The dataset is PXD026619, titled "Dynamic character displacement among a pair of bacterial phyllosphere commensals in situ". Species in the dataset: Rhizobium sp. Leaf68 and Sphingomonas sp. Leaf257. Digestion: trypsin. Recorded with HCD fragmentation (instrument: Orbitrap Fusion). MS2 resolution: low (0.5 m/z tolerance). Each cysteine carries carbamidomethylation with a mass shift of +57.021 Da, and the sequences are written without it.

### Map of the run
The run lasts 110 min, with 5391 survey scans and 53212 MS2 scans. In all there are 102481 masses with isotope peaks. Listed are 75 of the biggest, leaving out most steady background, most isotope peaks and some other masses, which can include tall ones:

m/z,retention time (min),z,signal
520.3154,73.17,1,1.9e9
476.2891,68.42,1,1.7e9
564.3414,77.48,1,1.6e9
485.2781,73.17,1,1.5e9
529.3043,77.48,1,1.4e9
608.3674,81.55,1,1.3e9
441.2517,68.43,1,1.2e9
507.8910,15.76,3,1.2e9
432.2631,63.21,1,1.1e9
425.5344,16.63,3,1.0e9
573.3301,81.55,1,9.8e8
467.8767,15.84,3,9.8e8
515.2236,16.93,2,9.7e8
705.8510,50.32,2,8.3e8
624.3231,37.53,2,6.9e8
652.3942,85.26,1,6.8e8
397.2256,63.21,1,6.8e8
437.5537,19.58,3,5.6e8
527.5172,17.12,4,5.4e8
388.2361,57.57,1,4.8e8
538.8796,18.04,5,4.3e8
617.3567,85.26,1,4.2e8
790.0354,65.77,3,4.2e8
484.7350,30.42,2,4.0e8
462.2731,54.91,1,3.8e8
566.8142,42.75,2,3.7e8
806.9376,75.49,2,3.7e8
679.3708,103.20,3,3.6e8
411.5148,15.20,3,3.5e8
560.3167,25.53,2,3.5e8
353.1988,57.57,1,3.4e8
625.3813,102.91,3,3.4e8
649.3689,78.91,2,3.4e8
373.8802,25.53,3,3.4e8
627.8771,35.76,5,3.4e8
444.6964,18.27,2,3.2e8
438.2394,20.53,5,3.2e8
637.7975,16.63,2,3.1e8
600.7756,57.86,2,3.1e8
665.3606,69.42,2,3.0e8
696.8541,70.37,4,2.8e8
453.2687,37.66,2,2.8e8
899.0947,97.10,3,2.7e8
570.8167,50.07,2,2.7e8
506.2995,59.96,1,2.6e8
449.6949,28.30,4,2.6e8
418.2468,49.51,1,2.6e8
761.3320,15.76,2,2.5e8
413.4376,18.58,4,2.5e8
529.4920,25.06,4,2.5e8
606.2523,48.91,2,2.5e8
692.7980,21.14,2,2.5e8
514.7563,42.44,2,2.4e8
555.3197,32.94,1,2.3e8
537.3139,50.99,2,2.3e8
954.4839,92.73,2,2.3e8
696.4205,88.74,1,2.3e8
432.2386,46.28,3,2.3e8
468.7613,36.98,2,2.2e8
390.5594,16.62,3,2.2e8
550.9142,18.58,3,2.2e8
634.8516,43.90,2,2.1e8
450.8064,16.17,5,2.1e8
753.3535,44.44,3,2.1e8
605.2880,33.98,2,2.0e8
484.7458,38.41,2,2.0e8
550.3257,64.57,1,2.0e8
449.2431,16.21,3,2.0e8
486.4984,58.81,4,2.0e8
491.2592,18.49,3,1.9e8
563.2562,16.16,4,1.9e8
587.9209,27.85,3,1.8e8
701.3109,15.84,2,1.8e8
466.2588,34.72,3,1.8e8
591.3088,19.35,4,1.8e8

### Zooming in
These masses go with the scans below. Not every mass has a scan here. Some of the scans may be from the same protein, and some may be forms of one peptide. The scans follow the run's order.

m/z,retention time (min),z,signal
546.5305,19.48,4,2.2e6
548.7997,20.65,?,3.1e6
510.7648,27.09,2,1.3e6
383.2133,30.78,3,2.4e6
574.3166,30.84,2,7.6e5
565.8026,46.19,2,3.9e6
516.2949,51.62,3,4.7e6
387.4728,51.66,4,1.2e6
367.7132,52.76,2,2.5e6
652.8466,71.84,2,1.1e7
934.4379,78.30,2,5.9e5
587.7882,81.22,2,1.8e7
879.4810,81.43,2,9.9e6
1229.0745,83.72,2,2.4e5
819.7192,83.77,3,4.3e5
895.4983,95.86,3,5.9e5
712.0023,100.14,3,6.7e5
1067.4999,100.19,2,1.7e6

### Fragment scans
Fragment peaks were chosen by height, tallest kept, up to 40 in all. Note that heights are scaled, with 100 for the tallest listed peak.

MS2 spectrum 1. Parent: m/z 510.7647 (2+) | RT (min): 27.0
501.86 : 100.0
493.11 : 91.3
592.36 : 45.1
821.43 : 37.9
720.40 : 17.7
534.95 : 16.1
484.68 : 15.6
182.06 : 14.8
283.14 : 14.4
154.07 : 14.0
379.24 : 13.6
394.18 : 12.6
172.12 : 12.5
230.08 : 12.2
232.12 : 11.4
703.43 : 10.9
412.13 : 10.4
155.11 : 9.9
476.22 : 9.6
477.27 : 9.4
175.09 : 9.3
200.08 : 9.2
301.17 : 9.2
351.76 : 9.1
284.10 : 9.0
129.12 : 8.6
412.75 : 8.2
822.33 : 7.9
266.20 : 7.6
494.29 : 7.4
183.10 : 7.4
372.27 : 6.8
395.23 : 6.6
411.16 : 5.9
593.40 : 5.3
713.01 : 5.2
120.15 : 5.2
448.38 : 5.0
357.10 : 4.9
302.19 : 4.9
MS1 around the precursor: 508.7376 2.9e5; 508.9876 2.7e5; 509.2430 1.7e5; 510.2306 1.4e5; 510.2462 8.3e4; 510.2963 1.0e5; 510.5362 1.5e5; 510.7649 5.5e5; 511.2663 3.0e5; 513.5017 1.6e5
Fragment assignments:
y1 +R	175.09
y2 +G	232.12
y3 +F	379.24
y4 +N	493.11
y5 +V	592.36
y6 +Q	720.40
y7 +T	821.43
b2 +QA	200.08
b3 +T	301.17
y4-17	476.22
y6-17	703.43
b2-18	182.06
b3-18	283.14
b4-18	411.16
b4-17	412.13
a2	172.12
precursor-18(2+)	501.86
F immonium	120.15
y4 iso1	494.29
y5 iso1	593.40
y7 iso1	822.33
Likeliest peptide: QATQVNFGR (prob. 0.99)
From: TonB-dependent receptor (N4G62_11075, A0ABU5LRL9, Sphingomonas sanguinis)

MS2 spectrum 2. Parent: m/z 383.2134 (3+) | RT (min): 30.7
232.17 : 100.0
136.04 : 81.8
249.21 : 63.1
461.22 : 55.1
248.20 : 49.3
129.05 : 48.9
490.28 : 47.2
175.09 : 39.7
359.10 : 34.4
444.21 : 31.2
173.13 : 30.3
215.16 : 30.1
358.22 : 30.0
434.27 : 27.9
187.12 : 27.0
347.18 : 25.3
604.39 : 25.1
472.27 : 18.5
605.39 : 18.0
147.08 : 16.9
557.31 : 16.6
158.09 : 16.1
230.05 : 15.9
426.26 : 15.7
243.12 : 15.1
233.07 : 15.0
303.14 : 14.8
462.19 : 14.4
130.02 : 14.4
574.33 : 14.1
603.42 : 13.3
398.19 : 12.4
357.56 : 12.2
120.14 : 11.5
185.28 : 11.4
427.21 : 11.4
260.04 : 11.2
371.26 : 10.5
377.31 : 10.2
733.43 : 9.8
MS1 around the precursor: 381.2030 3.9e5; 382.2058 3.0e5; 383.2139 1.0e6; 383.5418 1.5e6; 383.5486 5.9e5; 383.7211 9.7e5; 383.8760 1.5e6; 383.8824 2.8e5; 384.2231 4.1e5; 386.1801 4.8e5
Fragment assignments:
y1 +R	175.09
y3 +MK	434.27
y5 +GI	604.39
y1-17	158.09
b4-18	398.19
y2 or b3	303.14
precursor-18(3+)	377.31
Likeliest peptide: QSSIQGIMKR (prob. 0.90)
From: UDP-glucose 6-dehydrogenase (N4G62_13510, A0ABU5LT07, Sphingomonas sanguinis)

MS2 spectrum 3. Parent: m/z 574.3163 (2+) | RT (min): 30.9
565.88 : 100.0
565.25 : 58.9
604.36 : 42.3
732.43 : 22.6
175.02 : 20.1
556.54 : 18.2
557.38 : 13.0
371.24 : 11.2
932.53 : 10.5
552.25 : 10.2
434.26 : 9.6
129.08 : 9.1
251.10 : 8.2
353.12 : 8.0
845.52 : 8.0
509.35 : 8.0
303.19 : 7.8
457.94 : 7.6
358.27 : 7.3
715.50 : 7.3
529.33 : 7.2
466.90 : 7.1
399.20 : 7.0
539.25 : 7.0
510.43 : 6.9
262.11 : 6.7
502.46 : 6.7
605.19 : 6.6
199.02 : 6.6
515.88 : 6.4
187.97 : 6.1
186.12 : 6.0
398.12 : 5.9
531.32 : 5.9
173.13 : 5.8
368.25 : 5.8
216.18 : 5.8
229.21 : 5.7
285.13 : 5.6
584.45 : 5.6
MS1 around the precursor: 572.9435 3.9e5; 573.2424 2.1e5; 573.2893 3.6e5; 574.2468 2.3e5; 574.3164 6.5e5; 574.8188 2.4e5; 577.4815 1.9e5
The same neutral mass as scan 2, at another charge and at about the same time. The peaks in common include that scan's y1, y3 and y5.
Fragment assignments:
y1 +R	175.02
y3 +MK	434.26
y5 +GI	604.36
y6 +Q	732.43
y8 +SI	932.53
y8(2+)	466.90
b2 +QS	216.18
y4-18	529.33
b2-17	199.02
b3-18	285.13
b4-18	398.12
b4-17	399.20
precursor-18(2+)	565.25
y5 iso1	605.19
Likeliest peptide: QSSIQGIMKR (prob. 0.99)
From: UDP-glucose 6-dehydrogenase (N4G62_13510, A0ABU5LT07, Sphingomonas sanguinis)

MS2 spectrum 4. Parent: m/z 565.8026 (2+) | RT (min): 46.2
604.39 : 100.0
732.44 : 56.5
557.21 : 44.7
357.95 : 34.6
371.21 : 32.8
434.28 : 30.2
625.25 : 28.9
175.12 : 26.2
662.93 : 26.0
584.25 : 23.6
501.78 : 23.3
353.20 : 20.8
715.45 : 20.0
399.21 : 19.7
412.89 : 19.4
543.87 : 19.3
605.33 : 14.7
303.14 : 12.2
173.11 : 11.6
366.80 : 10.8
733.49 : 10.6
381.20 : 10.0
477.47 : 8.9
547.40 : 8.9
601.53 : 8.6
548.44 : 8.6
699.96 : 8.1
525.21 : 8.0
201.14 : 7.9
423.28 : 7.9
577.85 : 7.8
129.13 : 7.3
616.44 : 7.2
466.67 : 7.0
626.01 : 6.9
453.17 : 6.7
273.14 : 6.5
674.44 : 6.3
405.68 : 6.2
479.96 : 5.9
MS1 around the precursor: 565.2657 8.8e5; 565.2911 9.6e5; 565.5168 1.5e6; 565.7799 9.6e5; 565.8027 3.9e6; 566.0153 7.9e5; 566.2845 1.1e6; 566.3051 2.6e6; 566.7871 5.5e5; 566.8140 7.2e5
Compared with scan 3, this peptide measures about 17.03 Da lighter. Recurring here: that scan's y1, y3, y5 and y6.
Fragment assignments:
y1 +R	175.12
y2 +K	303.14
y3 +M	434.28
y4 +I	547.40
y5 +G	604.39
y6 +Q	732.44
y6(2+)	366.80
y7(2+) +I	423.28
b4	399.21
b6 +QG	584.25
y6-17	715.45
b4-18	381.20
a4	371.21
precursor-18(2+)	557.21
y5 iso1	605.33
y6 iso1	733.49
Likeliest peptide: [Gln->pyro-Glu]-QSSIQGIMKR (prob. 0.99)
From: UDP-glucose 6-dehydrogenase (N4G62_13510, A0ABU5LT07, Sphingomonas sanguinis)

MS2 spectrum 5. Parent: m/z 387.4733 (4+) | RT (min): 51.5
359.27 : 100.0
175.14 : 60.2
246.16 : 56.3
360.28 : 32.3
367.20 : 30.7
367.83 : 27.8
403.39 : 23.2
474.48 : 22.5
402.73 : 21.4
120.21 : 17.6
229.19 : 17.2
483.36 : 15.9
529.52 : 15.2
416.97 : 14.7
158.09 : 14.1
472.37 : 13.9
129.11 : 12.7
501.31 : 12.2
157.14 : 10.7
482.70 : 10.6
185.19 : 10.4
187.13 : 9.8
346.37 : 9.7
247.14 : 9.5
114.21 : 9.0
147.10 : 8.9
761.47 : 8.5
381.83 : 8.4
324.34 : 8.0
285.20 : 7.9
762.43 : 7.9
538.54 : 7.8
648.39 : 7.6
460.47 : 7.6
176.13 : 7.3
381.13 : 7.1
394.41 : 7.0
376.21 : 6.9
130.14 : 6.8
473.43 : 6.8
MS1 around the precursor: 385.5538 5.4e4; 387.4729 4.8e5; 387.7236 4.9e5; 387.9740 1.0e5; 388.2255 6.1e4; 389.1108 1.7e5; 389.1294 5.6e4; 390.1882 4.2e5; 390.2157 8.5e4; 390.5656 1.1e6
Fragment assignments:
y1 +R	175.14
y2 +A	246.16
y3 +I	359.27
y4 +I	472.37
y12(3+)	482.70
b4	501.31
b5 +F	648.39
b6 +L	761.47
b6(2+)	381.13
b7(2+) +A	416.97
b8(2+) +D	474.48
b9(2+) +Q	538.54
y1-18	157.14
y1-17	158.09
y2-17	229.19
b9-18(2+)	529.52
F immonium	120.21
y3 iso1	360.28
Likeliest peptide: TRKDFLADQIIAR (prob. 0.99)
From: a variant or close relative of UDP-glucose 6-dehydrogenase (N4G62_13510, A0ABU5LT07, Sphingomonas sanguinis)

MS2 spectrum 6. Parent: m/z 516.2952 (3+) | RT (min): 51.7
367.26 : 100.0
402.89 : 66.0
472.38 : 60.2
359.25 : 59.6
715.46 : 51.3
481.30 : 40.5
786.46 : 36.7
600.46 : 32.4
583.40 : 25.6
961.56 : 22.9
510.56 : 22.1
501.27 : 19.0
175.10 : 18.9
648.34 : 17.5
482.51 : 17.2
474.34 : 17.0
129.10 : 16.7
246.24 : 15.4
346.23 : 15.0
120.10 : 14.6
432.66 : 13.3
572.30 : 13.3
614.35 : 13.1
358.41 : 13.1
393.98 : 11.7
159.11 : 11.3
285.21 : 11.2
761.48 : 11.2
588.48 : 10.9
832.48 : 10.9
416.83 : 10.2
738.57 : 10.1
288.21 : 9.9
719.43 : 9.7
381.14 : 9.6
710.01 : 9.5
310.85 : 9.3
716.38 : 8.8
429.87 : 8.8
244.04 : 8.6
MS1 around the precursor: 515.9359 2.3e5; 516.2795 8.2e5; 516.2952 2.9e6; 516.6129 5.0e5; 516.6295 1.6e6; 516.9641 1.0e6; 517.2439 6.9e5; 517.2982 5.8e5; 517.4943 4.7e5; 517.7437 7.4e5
The same neutral mass as scan 5, in a different charge state and at about the same time. Recurring here: scan 5's b6, b6(2+), b7(2+), b8(2+), y1, y2, y3 and y4.
Fragment assignments:
y1 +R	175.10
y2 +A	246.24
y3 +I	359.25
y4 +I	472.38
y5 +Q	600.46
y6 +D	715.46
y6(2+)	358.41
y7 +A	786.46
y7(2+)	393.98
b4	501.27
b5 +F	648.34
b6 +L	761.48
b6(2+)	381.14
b7 +A	832.48
b7(2+)	416.83
b8(2+) +D	474.34
y5-17	583.40
y10-18(2+)	572.30
precursor-18(3+)	510.56
F immonium	120.10
y6 iso1	716.38
Likeliest peptide: TRKDFLADQIIAR (prob. 0.99)
From: a variant or close relative of UDP-glucose 6-dehydrogenase (N4G62_13510, A0ABU5LT07, Sphingomonas sanguinis)

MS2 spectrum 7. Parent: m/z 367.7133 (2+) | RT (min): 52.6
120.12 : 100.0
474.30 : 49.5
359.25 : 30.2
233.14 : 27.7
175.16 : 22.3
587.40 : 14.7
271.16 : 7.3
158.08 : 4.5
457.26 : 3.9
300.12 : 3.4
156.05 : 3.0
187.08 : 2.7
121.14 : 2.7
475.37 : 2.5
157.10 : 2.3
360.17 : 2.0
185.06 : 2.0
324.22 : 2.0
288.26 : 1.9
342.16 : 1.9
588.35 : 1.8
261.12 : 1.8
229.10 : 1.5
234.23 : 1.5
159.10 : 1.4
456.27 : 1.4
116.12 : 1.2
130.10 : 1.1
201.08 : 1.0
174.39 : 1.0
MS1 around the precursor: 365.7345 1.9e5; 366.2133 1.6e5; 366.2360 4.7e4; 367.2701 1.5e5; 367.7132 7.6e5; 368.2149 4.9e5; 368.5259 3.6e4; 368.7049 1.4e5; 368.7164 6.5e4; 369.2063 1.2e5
Fragment assignments: nothing assigned
Likeliest peptide: no reliable match

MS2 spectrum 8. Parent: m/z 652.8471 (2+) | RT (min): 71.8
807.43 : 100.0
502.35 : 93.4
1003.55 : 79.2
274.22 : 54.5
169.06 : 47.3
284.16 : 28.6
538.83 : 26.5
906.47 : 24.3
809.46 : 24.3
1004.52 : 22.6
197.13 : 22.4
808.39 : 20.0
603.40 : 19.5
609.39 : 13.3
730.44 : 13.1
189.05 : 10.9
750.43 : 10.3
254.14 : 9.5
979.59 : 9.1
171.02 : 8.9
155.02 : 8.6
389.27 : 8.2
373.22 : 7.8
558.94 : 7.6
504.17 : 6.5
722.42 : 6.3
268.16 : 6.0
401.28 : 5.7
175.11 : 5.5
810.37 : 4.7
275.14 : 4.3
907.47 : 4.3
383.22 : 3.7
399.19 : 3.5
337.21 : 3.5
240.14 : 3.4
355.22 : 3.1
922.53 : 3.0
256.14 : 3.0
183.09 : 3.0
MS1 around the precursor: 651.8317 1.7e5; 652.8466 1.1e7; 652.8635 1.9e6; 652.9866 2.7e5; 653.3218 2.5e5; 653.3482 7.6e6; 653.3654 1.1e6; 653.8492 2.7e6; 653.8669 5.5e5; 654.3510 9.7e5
Fragment assignments:
y1 +R	175.11
y3 +DV	389.27
y4 +D	504.17
y5 +V	603.40
y6 +F	750.43
y7 +G	807.43
y8 +V	906.47
y9 +P	1003.55
y9(2+)	502.35
y10(2+) +I	558.94
y11(2+) +T	609.39
b2 +ST	189.05
b4 +IP	399.19
y2-18	256.14
b2-18	171.02
b3-18	284.16
y2 or a3	274.22
y7 iso1	808.39
y8 iso1	907.47
y9 iso1	1004.52
Likeliest peptide: STIPVGFVDDVR (prob. 0.99)
From: UDP-glucose 6-dehydrogenase (N4G62_13510, A0ABU5LT07, Sphingomonas sanguinis)

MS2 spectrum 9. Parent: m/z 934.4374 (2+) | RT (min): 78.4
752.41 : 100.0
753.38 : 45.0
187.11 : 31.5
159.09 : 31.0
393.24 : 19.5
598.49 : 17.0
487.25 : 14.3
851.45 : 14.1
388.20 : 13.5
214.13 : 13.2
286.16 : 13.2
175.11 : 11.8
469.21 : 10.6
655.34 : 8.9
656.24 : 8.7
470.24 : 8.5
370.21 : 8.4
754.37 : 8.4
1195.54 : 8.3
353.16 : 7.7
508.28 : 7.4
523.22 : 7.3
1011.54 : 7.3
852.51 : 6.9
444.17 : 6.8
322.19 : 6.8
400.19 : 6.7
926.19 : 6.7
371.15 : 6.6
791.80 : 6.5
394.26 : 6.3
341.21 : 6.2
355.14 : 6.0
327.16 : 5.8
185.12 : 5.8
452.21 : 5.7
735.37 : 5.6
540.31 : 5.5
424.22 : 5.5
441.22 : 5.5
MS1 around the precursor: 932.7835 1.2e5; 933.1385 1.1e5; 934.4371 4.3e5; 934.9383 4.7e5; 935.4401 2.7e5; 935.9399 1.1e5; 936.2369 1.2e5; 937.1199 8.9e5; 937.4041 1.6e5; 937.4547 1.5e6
Fragment assignments:
y1 +R	175.11
y2 +F	322.19
y3 +A	393.24
y4 +D	508.28
y6 +PF	752.41
y7 +V	851.45
y8 +C	1011.54
y10 +PS	1195.54
y10(2+)	598.49
y14(2+)	791.80
b2 +SV	187.11
b3 +V	286.16
b4 +N	400.19
y6-17	735.37
b6-18	540.31
a2	159.09
y5 or b7-18	655.34
y3 iso1	394.26
y6 iso1	753.38
y7 iso1	852.51
Likeliest peptide: SVVNGTDPSCVPFDAFR (prob. 0.99)
From: TonB-dependent receptor (N4G62_11075, A0ABU5LRL9, Sphingomonas sanguinis)

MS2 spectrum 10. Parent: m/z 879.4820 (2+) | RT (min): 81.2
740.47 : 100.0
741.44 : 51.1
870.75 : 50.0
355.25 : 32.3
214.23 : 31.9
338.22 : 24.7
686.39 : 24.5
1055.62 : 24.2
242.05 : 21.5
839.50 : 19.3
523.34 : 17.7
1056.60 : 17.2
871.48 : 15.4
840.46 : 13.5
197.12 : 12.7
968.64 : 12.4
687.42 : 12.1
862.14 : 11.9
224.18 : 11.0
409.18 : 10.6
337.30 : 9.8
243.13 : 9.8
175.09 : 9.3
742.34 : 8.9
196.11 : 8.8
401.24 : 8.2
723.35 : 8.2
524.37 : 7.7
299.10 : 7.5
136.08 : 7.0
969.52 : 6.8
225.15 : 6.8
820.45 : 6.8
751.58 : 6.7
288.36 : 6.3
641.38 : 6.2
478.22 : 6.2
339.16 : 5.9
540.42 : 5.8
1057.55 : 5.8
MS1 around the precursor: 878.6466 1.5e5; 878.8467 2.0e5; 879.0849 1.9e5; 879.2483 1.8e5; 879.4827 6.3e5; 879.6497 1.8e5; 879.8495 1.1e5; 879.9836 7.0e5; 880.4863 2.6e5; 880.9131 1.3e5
Fragment assignments:
y1 +R	175.09
y2 +I	288.36
y3 +L	401.24
y6 +PQN	740.47
y7 +V	839.50
y8(2+) +N[Deamidated]	478.22
y9 +T	1055.62
b2 +QL	242.05
b3 +L	355.25
b5 +AN	540.42
y6-17	723.35
b2-18	224.18
b3-18	337.30
b3-17	338.22
b4-17	409.18
b5-17	523.34
b6-17	686.39
a2	214.23
precursor-18(2+)	870.75
Y immonium	136.08
b5-17 iso1	524.37
b6-17 iso1	687.42
y6 iso1	741.44
y7 iso1	840.46
y9 iso1	1056.60
Likeliest peptide: QLLANYTN[Deamidated]VPQNLIR (prob. 0.55) / QLLANYTNVPQN[Deamidated]LIR (prob. 0.25) / QLLANYTNVPQ[Deamidated]NLIR (prob. 0.05)
Too few site-determining ions to place the modification firmly.
From: a variant or close relative of UDP-glucose 6-dehydrogenase (N4G62_13510, A0ABU5LT07, Sphingomonas sanguinis)

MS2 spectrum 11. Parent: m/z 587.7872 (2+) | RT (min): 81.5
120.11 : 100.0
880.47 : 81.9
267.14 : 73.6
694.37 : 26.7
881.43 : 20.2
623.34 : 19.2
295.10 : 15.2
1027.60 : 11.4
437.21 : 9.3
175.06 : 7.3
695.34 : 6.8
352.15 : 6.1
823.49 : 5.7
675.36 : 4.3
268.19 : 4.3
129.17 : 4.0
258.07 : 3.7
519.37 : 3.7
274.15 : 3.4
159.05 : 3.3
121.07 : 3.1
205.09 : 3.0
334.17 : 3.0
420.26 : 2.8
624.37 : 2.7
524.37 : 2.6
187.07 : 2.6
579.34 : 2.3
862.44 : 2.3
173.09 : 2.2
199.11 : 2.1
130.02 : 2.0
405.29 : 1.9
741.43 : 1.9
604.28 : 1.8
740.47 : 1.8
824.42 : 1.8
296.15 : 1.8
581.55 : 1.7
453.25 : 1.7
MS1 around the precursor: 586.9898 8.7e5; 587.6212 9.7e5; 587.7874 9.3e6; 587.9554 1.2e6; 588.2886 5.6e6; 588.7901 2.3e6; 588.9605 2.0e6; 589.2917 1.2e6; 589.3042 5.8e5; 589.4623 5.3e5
Fragment assignments: nothing assigned
Likeliest peptide: not identified

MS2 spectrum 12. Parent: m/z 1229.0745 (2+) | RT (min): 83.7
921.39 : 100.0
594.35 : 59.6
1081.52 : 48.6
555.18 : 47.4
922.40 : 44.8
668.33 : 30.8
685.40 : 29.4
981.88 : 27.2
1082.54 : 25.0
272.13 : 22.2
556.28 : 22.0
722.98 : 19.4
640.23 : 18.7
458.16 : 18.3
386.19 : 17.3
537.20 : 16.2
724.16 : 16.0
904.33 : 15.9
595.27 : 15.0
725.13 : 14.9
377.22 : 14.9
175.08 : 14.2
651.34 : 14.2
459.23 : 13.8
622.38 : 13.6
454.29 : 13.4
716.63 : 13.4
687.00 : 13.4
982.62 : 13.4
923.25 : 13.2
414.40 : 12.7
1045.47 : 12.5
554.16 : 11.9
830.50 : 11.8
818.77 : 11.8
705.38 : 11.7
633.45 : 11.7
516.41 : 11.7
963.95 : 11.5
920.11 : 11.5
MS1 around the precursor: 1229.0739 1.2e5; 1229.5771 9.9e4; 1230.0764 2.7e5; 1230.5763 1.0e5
Fragment assignments:
y1 +R	175.08
y3 +TT	377.22
y4 +C	537.20
y5 +G	594.35
y8 +PTE	921.39
y9 +C	1081.52
b3 +TGL	272.13
b5 +AD	458.16
b7 +NL	685.40
y8-17	904.33
b6-18	554.16
b6-17	555.18
b7-17	668.33
b8-18	830.50
b11-18	1045.47
b6-17 iso1	556.28
y5 iso1	595.27
y8 iso1	922.40
y9 iso1	1082.54
Likeliest peptide: TGLADNLYGSASLLCPTEGCTTR (prob. 0.90)
From: TonB-dependent receptor (N4G62_11075, A0ABU5LRL9, Sphingomonas sanguinis)

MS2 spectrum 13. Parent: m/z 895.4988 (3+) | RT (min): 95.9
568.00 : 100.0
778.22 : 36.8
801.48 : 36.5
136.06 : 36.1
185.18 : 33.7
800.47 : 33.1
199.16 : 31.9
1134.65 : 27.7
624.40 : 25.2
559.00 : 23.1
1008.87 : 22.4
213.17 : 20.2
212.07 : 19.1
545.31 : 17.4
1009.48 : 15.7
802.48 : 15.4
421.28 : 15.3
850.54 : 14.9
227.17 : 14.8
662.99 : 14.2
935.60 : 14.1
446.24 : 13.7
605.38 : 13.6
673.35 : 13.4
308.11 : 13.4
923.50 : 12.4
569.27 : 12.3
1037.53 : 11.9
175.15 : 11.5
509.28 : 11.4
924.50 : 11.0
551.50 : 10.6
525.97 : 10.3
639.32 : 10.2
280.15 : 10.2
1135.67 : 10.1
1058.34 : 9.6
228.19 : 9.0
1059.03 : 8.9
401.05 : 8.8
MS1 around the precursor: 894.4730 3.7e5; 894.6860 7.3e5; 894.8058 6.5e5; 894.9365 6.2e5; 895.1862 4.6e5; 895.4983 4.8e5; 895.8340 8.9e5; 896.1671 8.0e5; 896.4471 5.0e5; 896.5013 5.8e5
Fragment assignments:
y1 +R	175.15
y4 +ALS	446.24
y5 +V	545.31
y6 +Q	673.35
y8 +SY	923.50
y9 +N	1037.53
y10 +P	1134.65
y10(2+)	568.00
y11(2+) +I	624.40
y14(2+) +PPI	778.22
b2 +II	227.17
b6	639.32
b12(2+)	662.99
b3-18	280.15
b5-17	509.28
a2	199.16
Y immonium	136.06
y10 iso1	1135.67
Likeliest peptide: IIANNLFDKTPPIIPNSYQVALSR (prob. 0.99)
From: TonB-dependent receptor (N4G62_11075, A0ABU5LRL9, Sphingomonas sanguinis)

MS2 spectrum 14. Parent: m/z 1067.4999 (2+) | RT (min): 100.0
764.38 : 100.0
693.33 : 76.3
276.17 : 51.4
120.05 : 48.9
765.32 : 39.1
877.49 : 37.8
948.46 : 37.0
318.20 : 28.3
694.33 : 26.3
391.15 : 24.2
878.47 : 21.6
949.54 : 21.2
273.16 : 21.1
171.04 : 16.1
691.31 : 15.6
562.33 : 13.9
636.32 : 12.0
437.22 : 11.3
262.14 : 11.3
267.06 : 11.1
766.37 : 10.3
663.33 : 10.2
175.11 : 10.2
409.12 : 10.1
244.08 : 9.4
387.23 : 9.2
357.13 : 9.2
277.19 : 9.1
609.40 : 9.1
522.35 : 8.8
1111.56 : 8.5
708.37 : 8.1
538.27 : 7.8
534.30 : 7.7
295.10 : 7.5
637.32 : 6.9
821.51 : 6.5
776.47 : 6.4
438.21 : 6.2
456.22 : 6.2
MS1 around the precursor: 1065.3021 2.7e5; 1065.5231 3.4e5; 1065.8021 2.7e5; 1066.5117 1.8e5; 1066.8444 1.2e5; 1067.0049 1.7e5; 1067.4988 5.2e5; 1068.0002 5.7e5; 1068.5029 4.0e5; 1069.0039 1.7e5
Fragment assignments:
y1 +R	175.11
y2 +T	276.17
y3 +D	391.15
y4 +M	522.35
y5 +N	636.32
y6 +G	693.33
y7 +A	764.38
y8 +I	877.49
y9 +A	948.46
y10 +Y	1111.56
b2 +VA	171.04
b3 +F	318.20
b6 +FNE	708.37
b7 +L	821.51
b5-17	562.33
b6-17	691.31
a4	437.22
F immonium	120.05
y6 iso1	694.33
y7 iso1	765.32
y8 iso1	878.47
y9 iso1	949.54
Likeliest peptide: VAFFNELDSYAIAGNMDTR (prob. 0.99)
From: UDP-glucose 6-dehydrogenase (N4G62_13510, A0ABU5LT07, Sphingomonas sanguinis)

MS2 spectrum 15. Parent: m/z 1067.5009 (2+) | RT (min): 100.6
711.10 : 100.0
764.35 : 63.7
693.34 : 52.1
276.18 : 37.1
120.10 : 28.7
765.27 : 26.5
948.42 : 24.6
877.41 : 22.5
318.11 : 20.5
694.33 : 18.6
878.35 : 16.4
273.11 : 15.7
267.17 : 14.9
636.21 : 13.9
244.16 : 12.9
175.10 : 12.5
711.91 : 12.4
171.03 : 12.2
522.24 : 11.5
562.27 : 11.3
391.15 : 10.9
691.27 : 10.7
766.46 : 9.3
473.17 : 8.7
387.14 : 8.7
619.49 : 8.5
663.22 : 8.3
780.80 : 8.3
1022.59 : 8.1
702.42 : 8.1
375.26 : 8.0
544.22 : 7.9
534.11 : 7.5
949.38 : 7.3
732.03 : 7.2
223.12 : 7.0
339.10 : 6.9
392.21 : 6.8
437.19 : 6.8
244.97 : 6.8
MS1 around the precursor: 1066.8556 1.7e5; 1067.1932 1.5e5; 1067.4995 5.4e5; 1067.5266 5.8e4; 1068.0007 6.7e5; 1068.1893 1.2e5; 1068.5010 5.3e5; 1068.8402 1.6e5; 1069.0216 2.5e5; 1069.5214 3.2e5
The same precursor as scan 14. Recurring here: scan 14's y2, y3, y4, y5, y6, y7, y8 and y9.
Fragment assignments:
y1 +R	175.10
y2 +T	276.18
y3 +D	391.15
y4 +M	522.24
y5 +N	636.21
y6 +G	693.34
y7 +A	764.35
y8 +I	877.41
y9 +A	948.42
b2 +VA	171.03
b3 +F	318.11
b5-17	562.27
b6-17	691.27
a4	437.19
F immonium	120.10
y6 iso1	694.33
y7 iso1	765.27
y9 iso1	949.38
Likeliest peptide: VAFFNELDSYAIAGNMDTR (prob. 0.99)
From: UDP-glucose 6-dehydrogenase (N4G62_13510, A0ABU5LT07, Sphingomonas sanguinis)

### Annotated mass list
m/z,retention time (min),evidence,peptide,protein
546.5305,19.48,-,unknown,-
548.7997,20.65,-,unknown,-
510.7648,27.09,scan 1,QATQVNFGR,TonB-dependent receptor (A0ABU5LRL9)
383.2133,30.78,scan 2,QSSIQGIMKR,UDP-glucose 6-dehydrogenase (A0ABU5LT07)
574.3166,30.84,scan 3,QSSIQGIMKR,UDP-glucose 6-dehydrogenase (A0ABU5LT07)
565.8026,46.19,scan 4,[Gln->pyro-Glu]-QSSIQGIMKR,UDP-glucose 6-dehydrogenase (A0ABU5LT07)
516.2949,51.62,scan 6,TRKDFLADQIIAR,a variant or close relative of UDP-glucose 6-dehydrogenase (A0ABU5LT07)
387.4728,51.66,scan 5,TRKDFLADQIIAR,a variant or close relative of UDP-glucose 6-dehydrogenase (A0ABU5LT07)
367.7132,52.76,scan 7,unknown,-
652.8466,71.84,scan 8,STIPVGFVDDVR,UDP-glucose 6-dehydrogenase (A0ABU5LT07)
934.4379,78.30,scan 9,SVVNGTDPSCVPFDAFR,TonB-dependent receptor (A0ABU5LRL9)
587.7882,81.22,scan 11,unknown,-
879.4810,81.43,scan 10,QLLANYTN[Deamidated]VPQNLIR (site uncertain),a variant or close relative of UDP-glucose 6-dehydrogenase (A0ABU5LT07)
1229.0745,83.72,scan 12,TGLADNLYGSASLLCPTEGCTTR,TonB-dependent receptor (A0ABU5LRL9)
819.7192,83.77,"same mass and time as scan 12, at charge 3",TGLADNLYGSASLLCPTEGCTTR,TonB-dependent receptor (A0ABU5LRL9)
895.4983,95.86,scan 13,IIANNLFDKTPPIIPNSYQVALSR,TonB-dependent receptor (A0ABU5LRL9)
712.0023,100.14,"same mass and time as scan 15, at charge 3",VAFFNELDSYAIAGNMDTR,UDP-glucose 6-dehydrogenase (A0ABU5LT07)
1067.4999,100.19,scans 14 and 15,VAFFNELDSYAIAGNMDTR,UDP-glucose 6-dehydrogenase (A0ABU5LT07)

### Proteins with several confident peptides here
- Scans 1, 9, 12 and 13: 4 peptides of TonB-dependent receptor (N4G62_11075, A0ABU5LRL9, Sphingomonas sanguinis). These scans cover residues 505-521, 683-691, 725-747 and 984-1007 of its 1030 residues.
- Scans 2, 3, 4, 5, 6, 8, 10, 14 and 15: 5 peptides of UDP-glucose 6-dehydrogenase (N4G62_13510, A0ABU5LT07, Sphingomonas sanguinis) or of its close relatives.